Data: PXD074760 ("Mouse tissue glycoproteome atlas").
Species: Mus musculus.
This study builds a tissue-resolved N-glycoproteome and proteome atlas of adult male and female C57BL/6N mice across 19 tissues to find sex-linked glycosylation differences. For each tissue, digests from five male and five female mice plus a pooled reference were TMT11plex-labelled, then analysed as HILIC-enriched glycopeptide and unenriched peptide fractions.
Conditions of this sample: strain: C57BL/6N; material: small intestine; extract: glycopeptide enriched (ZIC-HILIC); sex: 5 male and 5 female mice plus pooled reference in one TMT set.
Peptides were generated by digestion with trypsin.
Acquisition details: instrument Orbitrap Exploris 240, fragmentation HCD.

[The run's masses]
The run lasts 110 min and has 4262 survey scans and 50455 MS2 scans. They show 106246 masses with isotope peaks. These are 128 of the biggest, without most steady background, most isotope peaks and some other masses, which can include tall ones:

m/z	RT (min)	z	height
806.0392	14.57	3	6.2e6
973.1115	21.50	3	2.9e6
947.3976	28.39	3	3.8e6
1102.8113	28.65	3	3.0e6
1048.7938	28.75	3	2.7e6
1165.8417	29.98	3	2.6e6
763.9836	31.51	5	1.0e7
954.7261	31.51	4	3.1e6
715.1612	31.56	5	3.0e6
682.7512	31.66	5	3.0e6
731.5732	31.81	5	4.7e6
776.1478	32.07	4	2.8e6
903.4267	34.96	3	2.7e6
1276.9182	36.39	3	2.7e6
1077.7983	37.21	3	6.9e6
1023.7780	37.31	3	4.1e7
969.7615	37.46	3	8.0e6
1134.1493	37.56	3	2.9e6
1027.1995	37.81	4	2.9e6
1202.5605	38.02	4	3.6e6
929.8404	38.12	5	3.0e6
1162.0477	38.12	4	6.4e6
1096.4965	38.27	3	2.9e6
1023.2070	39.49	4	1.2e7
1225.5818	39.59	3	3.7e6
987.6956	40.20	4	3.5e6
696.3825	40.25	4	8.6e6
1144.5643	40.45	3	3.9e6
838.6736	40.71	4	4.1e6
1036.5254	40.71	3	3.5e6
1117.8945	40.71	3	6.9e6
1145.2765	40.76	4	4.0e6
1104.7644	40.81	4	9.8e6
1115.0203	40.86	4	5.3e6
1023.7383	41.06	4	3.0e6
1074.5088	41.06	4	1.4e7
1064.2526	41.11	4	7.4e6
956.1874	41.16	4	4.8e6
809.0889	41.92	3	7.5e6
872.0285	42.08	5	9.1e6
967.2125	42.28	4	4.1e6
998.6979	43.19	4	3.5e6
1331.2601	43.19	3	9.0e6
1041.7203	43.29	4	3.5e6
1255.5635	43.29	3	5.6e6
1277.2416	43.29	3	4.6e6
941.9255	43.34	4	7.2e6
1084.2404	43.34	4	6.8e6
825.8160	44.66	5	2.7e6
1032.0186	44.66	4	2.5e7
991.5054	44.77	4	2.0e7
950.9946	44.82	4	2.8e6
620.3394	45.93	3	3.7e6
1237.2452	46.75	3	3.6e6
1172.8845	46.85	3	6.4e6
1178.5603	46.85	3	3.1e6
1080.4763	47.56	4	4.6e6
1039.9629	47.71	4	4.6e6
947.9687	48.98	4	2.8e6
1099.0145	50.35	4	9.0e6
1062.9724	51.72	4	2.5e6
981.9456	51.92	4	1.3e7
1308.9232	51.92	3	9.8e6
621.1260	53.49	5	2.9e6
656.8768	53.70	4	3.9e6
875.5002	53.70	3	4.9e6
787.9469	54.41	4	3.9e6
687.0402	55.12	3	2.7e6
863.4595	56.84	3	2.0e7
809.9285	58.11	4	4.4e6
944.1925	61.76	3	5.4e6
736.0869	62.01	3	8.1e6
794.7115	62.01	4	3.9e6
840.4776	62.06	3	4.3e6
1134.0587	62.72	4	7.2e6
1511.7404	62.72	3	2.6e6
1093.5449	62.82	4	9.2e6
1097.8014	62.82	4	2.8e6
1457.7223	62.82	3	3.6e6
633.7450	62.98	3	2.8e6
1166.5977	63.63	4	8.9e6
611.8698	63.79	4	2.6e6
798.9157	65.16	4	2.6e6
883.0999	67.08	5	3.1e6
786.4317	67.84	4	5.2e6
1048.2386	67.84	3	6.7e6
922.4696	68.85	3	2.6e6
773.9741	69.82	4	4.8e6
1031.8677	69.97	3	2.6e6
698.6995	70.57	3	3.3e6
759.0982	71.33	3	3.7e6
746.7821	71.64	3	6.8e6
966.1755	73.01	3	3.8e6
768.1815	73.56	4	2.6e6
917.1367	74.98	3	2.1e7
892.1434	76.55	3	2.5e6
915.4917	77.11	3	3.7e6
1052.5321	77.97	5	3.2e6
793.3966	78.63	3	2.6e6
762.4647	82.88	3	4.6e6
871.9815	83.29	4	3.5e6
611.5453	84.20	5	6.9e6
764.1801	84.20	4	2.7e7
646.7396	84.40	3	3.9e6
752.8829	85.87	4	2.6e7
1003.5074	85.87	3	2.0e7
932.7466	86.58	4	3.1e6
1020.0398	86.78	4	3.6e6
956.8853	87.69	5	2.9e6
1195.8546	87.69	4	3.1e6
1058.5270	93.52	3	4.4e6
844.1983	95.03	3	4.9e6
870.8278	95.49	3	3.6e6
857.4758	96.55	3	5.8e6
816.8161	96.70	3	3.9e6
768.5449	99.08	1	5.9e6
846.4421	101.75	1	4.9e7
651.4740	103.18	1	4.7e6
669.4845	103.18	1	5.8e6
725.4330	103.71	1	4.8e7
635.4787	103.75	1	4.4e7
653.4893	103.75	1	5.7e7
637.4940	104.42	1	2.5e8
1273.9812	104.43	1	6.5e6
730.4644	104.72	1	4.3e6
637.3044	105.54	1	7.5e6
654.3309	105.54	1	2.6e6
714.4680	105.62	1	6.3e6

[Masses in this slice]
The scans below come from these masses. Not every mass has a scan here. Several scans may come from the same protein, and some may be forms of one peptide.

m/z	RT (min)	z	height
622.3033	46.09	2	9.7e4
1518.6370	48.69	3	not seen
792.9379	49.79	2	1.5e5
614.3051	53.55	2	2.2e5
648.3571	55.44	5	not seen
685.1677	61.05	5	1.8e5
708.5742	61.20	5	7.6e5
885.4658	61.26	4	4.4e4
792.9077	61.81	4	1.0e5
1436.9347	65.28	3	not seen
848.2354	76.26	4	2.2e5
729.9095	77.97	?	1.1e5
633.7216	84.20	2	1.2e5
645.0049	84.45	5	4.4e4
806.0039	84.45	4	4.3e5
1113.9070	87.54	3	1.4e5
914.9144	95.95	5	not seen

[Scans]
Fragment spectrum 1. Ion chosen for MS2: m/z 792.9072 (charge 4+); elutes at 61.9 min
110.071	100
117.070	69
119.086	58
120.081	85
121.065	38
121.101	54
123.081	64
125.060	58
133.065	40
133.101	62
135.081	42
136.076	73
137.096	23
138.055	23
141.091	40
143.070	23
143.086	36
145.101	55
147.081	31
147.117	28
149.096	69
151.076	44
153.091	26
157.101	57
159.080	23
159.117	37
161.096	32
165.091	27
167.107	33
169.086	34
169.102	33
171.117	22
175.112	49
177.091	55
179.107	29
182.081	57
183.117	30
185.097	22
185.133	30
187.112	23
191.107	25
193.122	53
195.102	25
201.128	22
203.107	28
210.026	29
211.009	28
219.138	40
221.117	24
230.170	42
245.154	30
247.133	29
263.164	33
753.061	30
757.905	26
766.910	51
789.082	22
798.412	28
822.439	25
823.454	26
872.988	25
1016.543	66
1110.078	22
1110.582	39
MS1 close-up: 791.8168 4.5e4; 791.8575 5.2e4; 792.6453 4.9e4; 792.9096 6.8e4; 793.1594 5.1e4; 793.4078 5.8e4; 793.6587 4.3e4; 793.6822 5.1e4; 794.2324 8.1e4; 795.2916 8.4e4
Likeliest peptide: [TMT6plex]-ASQLTSERDTLTIVTADHSHVFSFGGY
Chance of being right: 0.50
Other contenders: anything else (confidence 0.50)
From: Intestinal-type alkaline phosphatase (Iap, P24822), if the peptide is right
Matched peaks: 182.081 (y1); 766.910 (b12++); 823.454 (b13++); 872.988 (b14++); 1016.543 (b17++); 798.412 (b20+++); 757.905 (b12-H2O++); 110.071 (imm. H); 120.081 (imm. F); 136.076 (imm. Y); 230.170 (whole tag)

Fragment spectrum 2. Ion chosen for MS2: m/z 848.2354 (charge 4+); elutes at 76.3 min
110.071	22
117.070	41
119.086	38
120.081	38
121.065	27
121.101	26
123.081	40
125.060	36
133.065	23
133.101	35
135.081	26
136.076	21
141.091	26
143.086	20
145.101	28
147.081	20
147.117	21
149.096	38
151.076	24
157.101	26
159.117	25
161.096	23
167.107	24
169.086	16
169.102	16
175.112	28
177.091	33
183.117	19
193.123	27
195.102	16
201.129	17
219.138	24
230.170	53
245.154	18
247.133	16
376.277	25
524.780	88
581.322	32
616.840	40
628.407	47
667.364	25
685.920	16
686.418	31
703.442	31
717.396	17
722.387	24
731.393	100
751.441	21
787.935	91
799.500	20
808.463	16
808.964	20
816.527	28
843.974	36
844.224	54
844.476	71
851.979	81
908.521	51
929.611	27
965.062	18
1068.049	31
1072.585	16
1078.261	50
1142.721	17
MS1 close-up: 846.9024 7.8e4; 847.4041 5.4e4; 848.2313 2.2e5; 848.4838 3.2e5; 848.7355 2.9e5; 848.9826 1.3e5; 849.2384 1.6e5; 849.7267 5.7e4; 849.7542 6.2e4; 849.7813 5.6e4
Likeliest peptide: [TMT6plex]-EGC[Carbamidomethyl]K[TMT6plex]DIATQLISNMDINVILGGGRK[TMT6plex]
Chance of being right: 0.99
Other contenders: n/a
From: Intestinal-type alkaline phosphatase (Iap, P24822)
Matched peaks: 376.277 (y1); 703.442 (y5); 816.527 (y6); 929.611 (y7); 1142.721 (y9); 628.407 (y10++); 685.920 (y11++); 751.441 (y12++); 808.463 (y13++); 851.979 (y14++); 908.521 (y15++); 965.062 (y16++); 524.780 (b5++); 581.322 (b6++); 616.840 (b7++); 667.364 (b8++); 731.393 (b9++); 787.935 (b10++); 844.476 (b11++); 1068.049 (b15++); 686.418 (y5-NH3); 799.500 (y6-NH3); 722.387 (b9-H2O++); 843.974 (parent-NH3++++); 230.170 (whole tag); 808.964 (y13++ M+1); 844.224 (parent-NH3++++ M+1)

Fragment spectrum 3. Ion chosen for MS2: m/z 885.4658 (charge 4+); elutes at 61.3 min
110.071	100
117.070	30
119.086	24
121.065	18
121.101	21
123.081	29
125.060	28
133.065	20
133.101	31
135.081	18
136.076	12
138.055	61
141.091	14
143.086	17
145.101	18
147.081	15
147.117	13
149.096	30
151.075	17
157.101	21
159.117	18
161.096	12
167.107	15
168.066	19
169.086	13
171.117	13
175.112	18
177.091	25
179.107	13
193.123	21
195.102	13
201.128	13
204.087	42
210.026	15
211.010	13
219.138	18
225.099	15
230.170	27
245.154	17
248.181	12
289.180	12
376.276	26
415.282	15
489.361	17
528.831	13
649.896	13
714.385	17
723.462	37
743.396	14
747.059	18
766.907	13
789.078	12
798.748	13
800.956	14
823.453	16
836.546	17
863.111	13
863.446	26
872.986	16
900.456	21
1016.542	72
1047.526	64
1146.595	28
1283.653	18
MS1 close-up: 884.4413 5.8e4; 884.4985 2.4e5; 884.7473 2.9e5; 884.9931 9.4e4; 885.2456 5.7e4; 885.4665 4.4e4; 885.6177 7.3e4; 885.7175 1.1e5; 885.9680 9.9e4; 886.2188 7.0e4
Likeliest peptide: [TMT6plex]-ASQLTSERDTLTIVTADHSHVFSFGGYTLR
Chance of being right: 0.90
Other contenders: n/a
From: Intestinal-type alkaline phosphatase (Iap, P24822)
Matched peaks: 900.456 (y8); 1047.526 (y9); 1146.595 (y10); 1283.653 (y11); 766.907 (b12++); 823.453 (b13++); 872.986 (b14++); 1016.542 (b17++); 110.071 (imm. H); 136.076 (imm. Y); 230.170 (whole tag)

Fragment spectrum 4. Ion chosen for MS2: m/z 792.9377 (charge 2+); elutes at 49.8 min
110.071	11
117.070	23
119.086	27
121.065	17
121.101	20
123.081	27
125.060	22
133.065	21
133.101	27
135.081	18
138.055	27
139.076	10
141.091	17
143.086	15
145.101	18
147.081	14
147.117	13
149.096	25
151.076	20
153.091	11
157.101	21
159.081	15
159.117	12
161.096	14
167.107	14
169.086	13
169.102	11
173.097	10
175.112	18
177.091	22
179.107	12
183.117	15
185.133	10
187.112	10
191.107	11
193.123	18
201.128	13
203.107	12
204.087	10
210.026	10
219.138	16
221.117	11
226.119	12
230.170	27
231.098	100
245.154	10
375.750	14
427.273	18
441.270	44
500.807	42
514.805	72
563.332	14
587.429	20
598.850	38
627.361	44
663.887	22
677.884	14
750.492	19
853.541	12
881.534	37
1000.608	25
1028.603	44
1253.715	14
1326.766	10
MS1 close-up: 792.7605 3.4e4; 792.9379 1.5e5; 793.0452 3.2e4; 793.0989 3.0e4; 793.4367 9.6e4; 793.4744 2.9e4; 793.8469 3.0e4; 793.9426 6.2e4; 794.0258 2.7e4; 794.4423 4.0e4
Likeliest peptide: [TMT6plex]-K[TMT6plex]YMFPAGTPD
Chance of being right: 0.99
Other contenders: n/a
From: Intestinal-type alkaline phosphatase (Iap, P24822)
Matched peaks: 231.098 (y2); 587.429 (b1); 750.492 (b2); 881.534 (b3); 1028.603 (b4); 563.332 (b5++); 598.850 (b6++); 1253.715 (b7); 627.361 (b7++); 677.884 (b8++); 853.541 (a3); 1000.608 (a4); 226.119 (internal PAG); 230.170 (whole tag)

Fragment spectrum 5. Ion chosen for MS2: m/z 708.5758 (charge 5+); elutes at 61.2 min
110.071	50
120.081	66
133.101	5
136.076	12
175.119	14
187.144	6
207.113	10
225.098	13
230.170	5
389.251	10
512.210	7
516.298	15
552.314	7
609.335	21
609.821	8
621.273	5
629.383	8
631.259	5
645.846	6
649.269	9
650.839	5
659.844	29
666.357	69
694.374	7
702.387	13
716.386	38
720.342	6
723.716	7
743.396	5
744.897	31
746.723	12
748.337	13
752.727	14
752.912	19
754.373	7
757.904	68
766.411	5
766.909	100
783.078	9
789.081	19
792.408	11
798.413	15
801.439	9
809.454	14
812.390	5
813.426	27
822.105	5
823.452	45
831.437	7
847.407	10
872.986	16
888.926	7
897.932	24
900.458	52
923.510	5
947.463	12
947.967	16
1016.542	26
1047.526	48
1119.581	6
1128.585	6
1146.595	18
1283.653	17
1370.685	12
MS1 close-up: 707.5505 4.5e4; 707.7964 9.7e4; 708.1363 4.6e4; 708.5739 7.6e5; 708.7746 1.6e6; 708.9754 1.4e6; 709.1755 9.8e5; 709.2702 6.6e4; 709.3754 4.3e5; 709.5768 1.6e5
Same neutral mass as scan 3, in a different charge state and at about the same time. The peaks in common include that scan's b12++, b13++, b14++, b17++, y8, y9, y10 and y11.
Likeliest peptide: [TMT6plex]-ASQLTSERDTLTIVTADHSHVFSFGGYTLR
Chance of being right: 0.99
Other contenders: n/a
From: Intestinal-type alkaline phosphatase (Iap, P24822)
Matched peaks: 175.119 (y1); 389.251 (y3); 552.314 (y4); 609.335 (y5); 666.357 (y6); 813.426 (y7); 900.458 (y8); 1047.526 (y9); 1146.595 (y10); 1283.653 (y11); 1370.685 (y12); 754.373 (y13++); 847.407 (y15++); 897.932 (y16++); 947.463 (y17++); 516.298 (b3); 629.383 (b4); 659.844 (b10++); 716.386 (b11++); 766.909 (b12++); 823.452 (b13++); 872.986 (b14++); 923.510 (b15++); 1016.542 (b17++); 723.716 (b18+++); 1128.585 (b19++); 752.727 (b19+++); 798.413 (b20+++); 831.437 (b21+++); 888.926 (y16-H2O++); 650.839 (b10-H2O++); 757.904 (b12-H2O++); 1119.581 (b19-H2O++); 225.098 (internal HS); 110.071 (imm. H); 120.081 (imm. F); 136.076 (imm. Y); 230.170 (whole tag); 947.967 (y17++ M+1)

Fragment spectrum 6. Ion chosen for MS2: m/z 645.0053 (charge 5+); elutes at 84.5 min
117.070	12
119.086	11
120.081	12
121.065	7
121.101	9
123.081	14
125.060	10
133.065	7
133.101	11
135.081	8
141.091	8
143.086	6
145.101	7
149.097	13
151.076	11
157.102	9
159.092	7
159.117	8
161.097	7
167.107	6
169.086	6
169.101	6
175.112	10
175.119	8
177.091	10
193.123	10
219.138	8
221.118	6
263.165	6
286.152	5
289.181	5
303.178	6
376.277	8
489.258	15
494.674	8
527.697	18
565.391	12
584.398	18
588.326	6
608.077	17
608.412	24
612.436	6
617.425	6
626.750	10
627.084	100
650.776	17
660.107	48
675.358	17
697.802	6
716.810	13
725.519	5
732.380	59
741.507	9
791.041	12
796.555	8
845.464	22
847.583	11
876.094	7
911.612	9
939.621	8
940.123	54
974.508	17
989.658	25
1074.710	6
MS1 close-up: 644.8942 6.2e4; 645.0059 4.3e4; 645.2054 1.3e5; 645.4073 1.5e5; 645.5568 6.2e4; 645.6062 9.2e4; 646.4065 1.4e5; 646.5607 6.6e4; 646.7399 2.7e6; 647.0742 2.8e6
Likeliest peptide: [TMT6plex]-K[TMT6plex]VPEK[TMT6plex]LVVIGAGVIGVELGSVWQR
Chance of being right: 0.99
Other contenders: n/a
From: Dihydrolipoyl dehydrogenase, mitochondrial (Dld, O08749)
Matched peaks: 175.119 (y1); 303.178 (y2); 489.258 (y3); 588.326 (y4); 675.358 (y5); 732.380 (y6); 845.464 (y7); 974.508 (y8); 741.507 (b7++); 494.674 (b7+++); 791.041 (b8++); 527.697 (b8+++); 847.583 (b9++); 565.391 (b9+++); 876.094 (b10++); 584.398 (b10+++); 911.612 (b11++); 608.077 (b11+++); 940.123 (b12++); 627.084 (b12+++); 989.658 (b13++); 660.107 (b13+++); 697.802 (b14+++); 1074.710 (b15++); 716.810 (b15+++); 286.152 (y2-NH3); 159.092 (imm. W); 608.412 (b11+++ M+1)

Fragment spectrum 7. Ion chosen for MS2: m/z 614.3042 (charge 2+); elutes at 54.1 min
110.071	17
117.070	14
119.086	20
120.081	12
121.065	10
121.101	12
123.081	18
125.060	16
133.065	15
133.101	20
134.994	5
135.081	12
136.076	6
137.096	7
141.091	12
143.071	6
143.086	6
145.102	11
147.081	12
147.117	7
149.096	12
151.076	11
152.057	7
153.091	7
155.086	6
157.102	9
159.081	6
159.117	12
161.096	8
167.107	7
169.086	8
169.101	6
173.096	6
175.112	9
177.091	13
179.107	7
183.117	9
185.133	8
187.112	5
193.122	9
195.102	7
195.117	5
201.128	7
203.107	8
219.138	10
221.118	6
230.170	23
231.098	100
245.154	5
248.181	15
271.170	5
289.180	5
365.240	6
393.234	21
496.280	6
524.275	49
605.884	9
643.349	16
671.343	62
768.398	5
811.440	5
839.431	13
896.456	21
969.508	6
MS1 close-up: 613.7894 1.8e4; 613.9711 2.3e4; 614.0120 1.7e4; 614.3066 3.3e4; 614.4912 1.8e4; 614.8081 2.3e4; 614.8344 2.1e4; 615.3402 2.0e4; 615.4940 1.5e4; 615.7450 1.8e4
Against scan 4, this peptide measures about 357.27 Da lighter. Shared peaks include scan 4's y2. Shifted by that mass: scan 4's b2 to 393.234 (b1 here), b3 to 524.275 (b2 here), b4 to 671.343 (b3 here), b7 to 896.456 (b6 here).
Likeliest peptide: [TMT6plex]-YMFPAGTPD
Chance of being right: 0.99
Other contenders: n/a
From: Intestinal-type alkaline phosphatase (Iap, P24822)
Matched peaks: 231.098 (y2); 393.234 (b1); 524.275 (b2); 671.343 (b3); 768.398 (b4); 839.431 (b5); 896.456 (b6); 365.240 (a1); 496.280 (a2); 643.349 (a3); 811.440 (a5); 120.081 (imm. F); 136.076 (imm. Y); 230.170 (whole tag)

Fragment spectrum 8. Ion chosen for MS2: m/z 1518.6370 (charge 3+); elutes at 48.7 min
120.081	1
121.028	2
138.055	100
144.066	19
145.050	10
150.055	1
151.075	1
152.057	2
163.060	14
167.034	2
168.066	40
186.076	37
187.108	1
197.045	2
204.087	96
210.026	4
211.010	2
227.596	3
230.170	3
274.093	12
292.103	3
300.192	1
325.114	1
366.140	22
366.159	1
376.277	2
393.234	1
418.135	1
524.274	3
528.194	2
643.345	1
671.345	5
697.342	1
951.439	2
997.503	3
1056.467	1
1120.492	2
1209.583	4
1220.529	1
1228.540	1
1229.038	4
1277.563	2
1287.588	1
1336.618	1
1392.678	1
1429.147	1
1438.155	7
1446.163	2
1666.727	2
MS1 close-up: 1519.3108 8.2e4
Likeliest peptide: [TMT6plex]-YMFPAGTPDPEYPNDANETGTR with an N-glycan of about 1882 Da, composition not settled
Chance of being right: 0.90
Other contenders: n/a
From: Intestinal-type alkaline phosphatase (Iap, P24822)
Matched peaks: 393.234 (b1); 524.274 (b2); 671.345 (b3); 997.503 (b7); 1209.583 (b9); 1056.467 (y10-H2O); 1220.529 (y11-NH3); 643.345 (a3); 138.055 (oxonium HexNAc fragment); 144.066 (oxonium HexNAc fragment); 168.066 (oxonium HexNAc-2H2O); 186.076 (oxonium HexNAc-H2O); 204.087 (oxonium HexNAc); 274.093 (oxonium NeuAc-H2O); 292.103 (oxonium NeuAc); 366.140 (oxonium HexHexNAc); 528.194 (oxonium Hex2HexNAc); 1336.618 (Y0++); 1438.155 (Y1++); 120.081 (imm. F); 230.170 (whole tag)

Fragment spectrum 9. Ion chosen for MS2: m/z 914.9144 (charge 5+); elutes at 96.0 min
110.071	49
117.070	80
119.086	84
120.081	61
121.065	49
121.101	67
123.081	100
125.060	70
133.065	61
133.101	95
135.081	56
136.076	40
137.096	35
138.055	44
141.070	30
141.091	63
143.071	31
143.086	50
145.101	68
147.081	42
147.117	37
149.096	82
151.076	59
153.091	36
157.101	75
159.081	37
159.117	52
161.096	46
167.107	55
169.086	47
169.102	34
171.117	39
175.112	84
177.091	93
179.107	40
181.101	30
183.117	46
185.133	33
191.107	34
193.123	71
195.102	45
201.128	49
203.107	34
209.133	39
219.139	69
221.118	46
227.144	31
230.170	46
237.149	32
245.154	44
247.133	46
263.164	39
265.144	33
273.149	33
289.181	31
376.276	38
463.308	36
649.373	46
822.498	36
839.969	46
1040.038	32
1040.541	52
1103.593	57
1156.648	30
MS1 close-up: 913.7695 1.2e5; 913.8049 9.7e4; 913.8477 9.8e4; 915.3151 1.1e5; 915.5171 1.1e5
Likeliest peptide: [TMT6plex]-QMVETELK[TMT6plex]LIC[Carbamidomethyl]C[Carbamidomethyl]DILDVLDK[TMT6plex]HLIPAANTGESK[TMT6plex]
Chance of being right: 0.60
Other contenders: anything else (confidence 0.40)
From: 14-3-3 protein epsilon (Ywhae, P62259), if the peptide is right
Matched peaks: 376.276 (y1); 463.308 (y2); 649.373 (y4); 1103.593 (y9); 822.498 (b10++); 1040.038 (b13++); 1156.648 (b23+++); 110.071 (imm. H); 230.170 (whole tag); 1040.541 (b13++ M+1)

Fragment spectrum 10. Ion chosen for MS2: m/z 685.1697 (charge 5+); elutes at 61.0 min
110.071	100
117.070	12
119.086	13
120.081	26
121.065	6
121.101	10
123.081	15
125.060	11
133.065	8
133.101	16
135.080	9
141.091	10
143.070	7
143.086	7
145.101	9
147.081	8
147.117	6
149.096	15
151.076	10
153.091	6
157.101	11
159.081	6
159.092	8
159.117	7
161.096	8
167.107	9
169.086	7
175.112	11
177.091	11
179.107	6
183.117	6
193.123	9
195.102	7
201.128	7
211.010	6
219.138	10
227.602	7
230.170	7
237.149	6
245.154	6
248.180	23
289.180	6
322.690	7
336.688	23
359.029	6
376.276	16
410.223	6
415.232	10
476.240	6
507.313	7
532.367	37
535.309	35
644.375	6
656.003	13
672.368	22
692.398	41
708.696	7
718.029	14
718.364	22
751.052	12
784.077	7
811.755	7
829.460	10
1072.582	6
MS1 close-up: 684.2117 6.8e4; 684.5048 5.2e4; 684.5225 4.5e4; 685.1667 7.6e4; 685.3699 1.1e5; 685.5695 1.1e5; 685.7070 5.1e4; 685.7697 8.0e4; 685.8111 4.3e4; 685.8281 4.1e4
Likeliest peptide: none found

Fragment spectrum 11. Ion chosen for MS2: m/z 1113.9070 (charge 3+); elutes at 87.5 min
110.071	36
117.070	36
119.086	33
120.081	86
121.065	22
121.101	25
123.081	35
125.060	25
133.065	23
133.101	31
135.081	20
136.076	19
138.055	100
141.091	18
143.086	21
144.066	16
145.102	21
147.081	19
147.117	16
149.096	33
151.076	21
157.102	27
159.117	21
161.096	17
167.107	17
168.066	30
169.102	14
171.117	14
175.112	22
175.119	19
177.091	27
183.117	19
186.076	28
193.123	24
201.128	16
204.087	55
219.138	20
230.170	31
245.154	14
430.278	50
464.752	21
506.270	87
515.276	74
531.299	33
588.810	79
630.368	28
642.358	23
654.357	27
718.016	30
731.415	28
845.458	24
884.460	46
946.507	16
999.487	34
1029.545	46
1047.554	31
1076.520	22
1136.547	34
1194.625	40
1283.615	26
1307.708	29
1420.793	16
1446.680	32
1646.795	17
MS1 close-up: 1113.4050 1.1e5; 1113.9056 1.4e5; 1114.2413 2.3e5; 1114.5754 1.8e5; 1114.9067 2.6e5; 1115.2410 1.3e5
Likeliest peptide: [TMT6plex]-SVDVTNTTFLLMAASIYFHDQNPDAALR
Chance of being right: 0.99
Other contenders: n/a
From: Coatomer subunit epsilon (Cope, O89079)
Matched peaks: 175.119 (y1); 430.278 (y4); 642.358 (y6); 884.460 (y8); 999.487 (y9); 1136.547 (y10); 1283.615 (y11); 1446.680 (y12); 1646.795 (y14); 531.299 (b3); 630.368 (b4); 731.415 (b5); 845.458 (b6); 946.507 (b7); 1047.554 (b8); 1194.625 (b9); 1307.708 (b10); 1420.793 (b11); 1029.545 (b8-H2O); 110.071 (imm. H); 120.081 (imm. F); 136.076 (imm. Y); 230.170 (whole tag)

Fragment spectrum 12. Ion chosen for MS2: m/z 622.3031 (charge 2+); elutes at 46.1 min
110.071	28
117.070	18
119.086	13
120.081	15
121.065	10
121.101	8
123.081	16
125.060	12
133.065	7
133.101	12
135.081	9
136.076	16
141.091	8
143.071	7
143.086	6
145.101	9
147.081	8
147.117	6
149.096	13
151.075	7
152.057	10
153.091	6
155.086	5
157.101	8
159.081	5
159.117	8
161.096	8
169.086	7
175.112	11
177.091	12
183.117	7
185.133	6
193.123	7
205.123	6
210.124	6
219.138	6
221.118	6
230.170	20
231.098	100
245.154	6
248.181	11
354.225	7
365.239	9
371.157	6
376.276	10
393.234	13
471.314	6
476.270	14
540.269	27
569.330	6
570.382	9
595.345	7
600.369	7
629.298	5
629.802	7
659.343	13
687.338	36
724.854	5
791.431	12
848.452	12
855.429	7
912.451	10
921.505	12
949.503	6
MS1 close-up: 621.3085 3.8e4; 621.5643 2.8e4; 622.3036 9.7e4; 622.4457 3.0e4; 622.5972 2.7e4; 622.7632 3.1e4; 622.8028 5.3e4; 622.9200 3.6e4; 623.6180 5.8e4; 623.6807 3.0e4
Against scan 7, the neutral mass is about 16.00 Da heavier. The peaks in common include scan 7's b1 and y2. Shifted by that mass: that scan's b2 to 540.269, b3 to 687.338, b5 to 855.429, b6 to 912.451.
Likeliest peptide: [TMT6plex]-YM[Oxidation]FPAGTPD
Chance of being right: 0.99
Other contenders: n/a
From: Intestinal-type alkaline phosphatase (Iap, P24822)
Matched peaks: 231.098 (y2); 393.234 (b1); 540.269 (b2); 687.338 (b3); 855.429 (b5); 912.451 (b6); 371.157 (y4-H2O); 476.270 (b2-CH4SO); 791.431 (b5-CH4SO); 848.452 (b6-CH4SO); 949.503 (b7-CH4SO); 365.239 (a1); 659.343 (a3); 120.081 (imm. F); 136.076 (imm. Y); 230.170 (whole tag)

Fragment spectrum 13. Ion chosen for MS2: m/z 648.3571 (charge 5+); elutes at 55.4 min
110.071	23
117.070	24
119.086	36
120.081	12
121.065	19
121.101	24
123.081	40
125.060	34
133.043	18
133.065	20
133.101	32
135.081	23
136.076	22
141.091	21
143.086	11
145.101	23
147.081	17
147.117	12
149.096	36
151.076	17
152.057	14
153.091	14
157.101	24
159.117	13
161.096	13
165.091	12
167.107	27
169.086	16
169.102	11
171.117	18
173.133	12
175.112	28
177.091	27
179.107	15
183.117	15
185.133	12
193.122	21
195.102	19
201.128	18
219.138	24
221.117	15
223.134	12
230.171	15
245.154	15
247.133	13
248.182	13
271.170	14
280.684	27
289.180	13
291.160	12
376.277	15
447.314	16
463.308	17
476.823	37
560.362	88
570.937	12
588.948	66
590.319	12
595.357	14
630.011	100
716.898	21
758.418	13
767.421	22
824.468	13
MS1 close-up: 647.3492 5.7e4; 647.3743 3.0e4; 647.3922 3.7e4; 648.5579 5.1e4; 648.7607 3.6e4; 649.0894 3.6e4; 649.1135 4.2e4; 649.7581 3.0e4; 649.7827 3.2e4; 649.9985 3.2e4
Likeliest peptide: [TMT6plex]-TVC[Carbamidomethyl]IEK[TMT6plex]NETLGGTC[Carbamidomethyl]LNVGC[Carbamidomethyl]IPSK[TMT6plex]
Chance of being right: 0.90
Other contenders: n/a
From: Dihydrolipoyl dehydrogenase, mitochondrial (Dld, O08749)
Matched peaks: 376.277 (y1); 463.308 (y2); 560.362 (y3); 280.684 (y3++); 590.319 (b3); 595.357 (b6++); 716.898 (b8++); 767.421 (b9++); 758.418 (b9-H2O++); 133.043 (imm. C(cam)); 230.171 (whole tag)

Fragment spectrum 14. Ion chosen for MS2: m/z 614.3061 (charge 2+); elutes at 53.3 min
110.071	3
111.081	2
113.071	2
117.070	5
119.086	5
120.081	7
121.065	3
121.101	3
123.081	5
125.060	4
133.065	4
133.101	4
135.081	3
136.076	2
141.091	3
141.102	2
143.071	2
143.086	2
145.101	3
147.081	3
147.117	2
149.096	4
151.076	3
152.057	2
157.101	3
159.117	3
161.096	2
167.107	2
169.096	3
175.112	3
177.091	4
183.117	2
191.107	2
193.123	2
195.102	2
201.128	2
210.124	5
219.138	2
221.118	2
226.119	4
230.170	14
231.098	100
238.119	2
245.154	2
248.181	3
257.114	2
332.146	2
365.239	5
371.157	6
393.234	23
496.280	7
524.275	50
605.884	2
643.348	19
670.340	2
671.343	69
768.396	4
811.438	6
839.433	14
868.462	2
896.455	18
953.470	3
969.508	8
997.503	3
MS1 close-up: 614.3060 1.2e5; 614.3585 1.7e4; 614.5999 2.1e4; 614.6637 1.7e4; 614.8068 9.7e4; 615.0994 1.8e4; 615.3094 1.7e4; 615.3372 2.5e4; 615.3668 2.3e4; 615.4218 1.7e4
The same precursor as scan 7. Shared peaks include scan 7's b1, b2, b3, b4, b5, b6 and y2.
Likeliest peptide: [TMT6plex]-YMFPAGTPD
Chance of being right: 0.99
Other contenders: n/a
From: Intestinal-type alkaline phosphatase (Iap, P24822)
Matched peaks: 231.098 (y2); 332.146 (y3); 393.234 (b1); 524.275 (b2); 671.343 (b3); 768.396 (b4); 839.433 (b5); 896.455 (b6); 997.503 (b7); 371.157 (y4-H2O); 365.239 (a1); 496.280 (a2); 643.348 (a3); 811.438 (a5); 868.462 (a6); 969.508 (a7); 141.102 (internal PA-CO); 169.096 (internal PA); 226.119 (internal PAG); 120.081 (imm. F); 136.076 (imm. Y); 230.170 (whole tag)

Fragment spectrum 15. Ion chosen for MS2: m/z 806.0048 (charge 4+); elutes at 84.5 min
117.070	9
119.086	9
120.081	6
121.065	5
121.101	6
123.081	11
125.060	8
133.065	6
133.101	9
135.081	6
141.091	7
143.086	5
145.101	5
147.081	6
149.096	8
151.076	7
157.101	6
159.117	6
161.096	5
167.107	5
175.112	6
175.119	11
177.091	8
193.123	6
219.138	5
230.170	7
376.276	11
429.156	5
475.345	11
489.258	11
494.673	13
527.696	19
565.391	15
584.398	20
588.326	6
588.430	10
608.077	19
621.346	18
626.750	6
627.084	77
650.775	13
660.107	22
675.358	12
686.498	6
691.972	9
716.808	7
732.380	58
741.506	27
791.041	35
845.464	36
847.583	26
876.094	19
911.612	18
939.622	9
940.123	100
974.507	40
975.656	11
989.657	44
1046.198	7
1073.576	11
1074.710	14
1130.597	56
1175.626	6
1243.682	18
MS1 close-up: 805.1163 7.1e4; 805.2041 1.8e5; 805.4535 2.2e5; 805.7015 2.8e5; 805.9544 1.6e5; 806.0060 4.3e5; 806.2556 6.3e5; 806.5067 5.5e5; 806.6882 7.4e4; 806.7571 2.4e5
The same neutral mass as scan 6, at another charge and at about the same time. The peaks in common include scan 6's b15+++, y1, y3, y4, y5, y6, y7 and y8.
Likeliest peptide: [TMT6plex]-K[TMT6plex]VPEK[TMT6plex]LVVIGAGVIGVELGSVWQR
Chance of being right: 0.99
Other contenders: n/a
From: Dihydrolipoyl dehydrogenase, mitochondrial (Dld, O08749)
Matched peaks: 175.119 (y1); 489.258 (y3); 588.326 (y4); 675.358 (y5); 732.380 (y6); 845.464 (y7); 974.507 (y8); 1073.576 (y9); 1130.597 (y10); 1243.682 (y11); 686.498 (b2); 691.972 (b6++); 741.506 (b7++); 494.673 (b7+++); 791.041 (b8++); 527.696 (b8+++); 847.583 (b9++); 565.391 (b9+++); 876.094 (b10++); 584.398 (b10+++); 911.612 (b11++); 608.077 (b11+++); 940.123 (b12++); 627.084 (b12+++); 989.657 (b13++); 660.107 (b13+++); 1046.198 (b14++); 1074.710 (b15++); 716.808 (b15+++); 230.170 (whole tag)

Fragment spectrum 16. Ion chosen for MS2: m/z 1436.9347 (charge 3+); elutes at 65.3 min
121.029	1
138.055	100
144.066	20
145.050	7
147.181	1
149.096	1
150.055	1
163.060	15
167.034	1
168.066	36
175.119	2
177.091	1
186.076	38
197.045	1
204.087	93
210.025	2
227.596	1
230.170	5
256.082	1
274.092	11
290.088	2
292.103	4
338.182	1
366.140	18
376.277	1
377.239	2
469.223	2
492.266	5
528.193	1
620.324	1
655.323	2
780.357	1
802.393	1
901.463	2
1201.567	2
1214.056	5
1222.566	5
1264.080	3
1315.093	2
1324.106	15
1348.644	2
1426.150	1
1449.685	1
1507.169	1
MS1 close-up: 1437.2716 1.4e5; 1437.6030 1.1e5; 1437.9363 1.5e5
Likeliest peptide: [TMT6plex]-FDQC[Carbamidomethyl]NTTFGNEVFSVMYR plus an N-glycan near 1865 Da; its composition is open
Chance of being right: 0.90
Other contenders: n/a
From: Intestinal-type alkaline phosphatase (Iap, P24822)
Matched peaks: 175.119 (y1); 338.182 (y2); 469.223 (y3); 655.323 (y5); 802.393 (y6); 901.463 (y7); 1201.567 (y10); 1348.644 (y11); 1449.685 (y12); 377.239 (b1); 492.266 (b2); 620.324 (b3); 780.357 (b4); 138.055 (oxonium HexNAc fragment); 144.066 (oxonium HexNAc fragment); 168.066 (oxonium HexNAc-2H2O); 186.076 (oxonium HexNAc-H2O); 204.087 (oxonium HexNAc); 366.140 (oxonium HexHexNAc); 528.193 (oxonium Hex2HexNAc); 1222.566 (Y0++); 1324.106 (Y1++); 230.170 (whole tag)

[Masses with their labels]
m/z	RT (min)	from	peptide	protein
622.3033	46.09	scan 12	[TMT6plex]-YM[Oxidation]FPAGTPD	Iap
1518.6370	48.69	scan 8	[TMT6plex]-YMFPAGTPDPEYPNDANETGTR carrying about 1882 Da of N-glycan of unsettled composition	Iap
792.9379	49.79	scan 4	[TMT6plex]-K[TMT6plex]YMFPAGTPD	Iap
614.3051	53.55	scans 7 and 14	[TMT6plex]-YMFPAGTPD	Iap
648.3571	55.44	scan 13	[TMT6plex]-TVC[Carbamidomethyl]IEK[TMT6plex]NETLGGTC[Carbamidomethyl]LNVGC[Carbamidomethyl]IPSK[TMT6plex]	Dld
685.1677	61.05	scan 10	no label	-
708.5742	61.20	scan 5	[TMT6plex]-ASQLTSERDTLTIVTADHSHVFSFGGYTLR	Iap
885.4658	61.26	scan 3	[TMT6plex]-ASQLTSERDTLTIVTADHSHVFSFGGYTLR	Iap
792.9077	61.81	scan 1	[TMT6plex]-ASQLTSERDTLTIVTADHSHVFSFGGY (only a guess)	Iap, if the peptide is right
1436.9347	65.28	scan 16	[TMT6plex]-FDQC[Carbamidomethyl]NTTFGNEVFSVMYR plus an N-glycan near 1865 Da; its composition is open	Iap
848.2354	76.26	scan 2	[TMT6plex]-EGC[Carbamidomethyl]K[TMT6plex]DIATQLISNMDINVILGGGRK[TMT6plex]	Iap
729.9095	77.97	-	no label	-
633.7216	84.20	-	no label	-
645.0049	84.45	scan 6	[TMT6plex]-K[TMT6plex]VPEK[TMT6plex]LVVIGAGVIGVELGSVWQR	Dld
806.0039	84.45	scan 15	[TMT6plex]-K[TMT6plex]VPEK[TMT6plex]LVVIGAGVIGVELGSVWQR	Dld
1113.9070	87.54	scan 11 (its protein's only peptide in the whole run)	[TMT6plex]-SVDVTNTTFLLMAASIYFHDQNPDAALR	Cope (rests on one peptide)
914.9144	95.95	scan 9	[TMT6plex]-QMVETELK[TMT6plex]LIC[Carbamidomethyl]C[Carbamidomethyl]DILDVLDK[TMT6plex]HLIPAANTGESK[TMT6plex] (uncertain)	Ywhae, if the peptide is right

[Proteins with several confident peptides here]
- Scans 2, 3, 4, 5, 7, 8, 12, 14 and 16: 6 peptides of Intestinal-type alkaline phosphatase (Iap, P24822). These scans cover residues 137-154, 200-246 and 360-389 of its 559 residues. Scan 1 may belong here too.
- Scans 6, 13 and 15: 2 peptides of Dihydrolipoyl dehydrogenase, mitochondrial (Dld, O08749). These scans cover residues 67-89 and 211-234 of its 509 residues.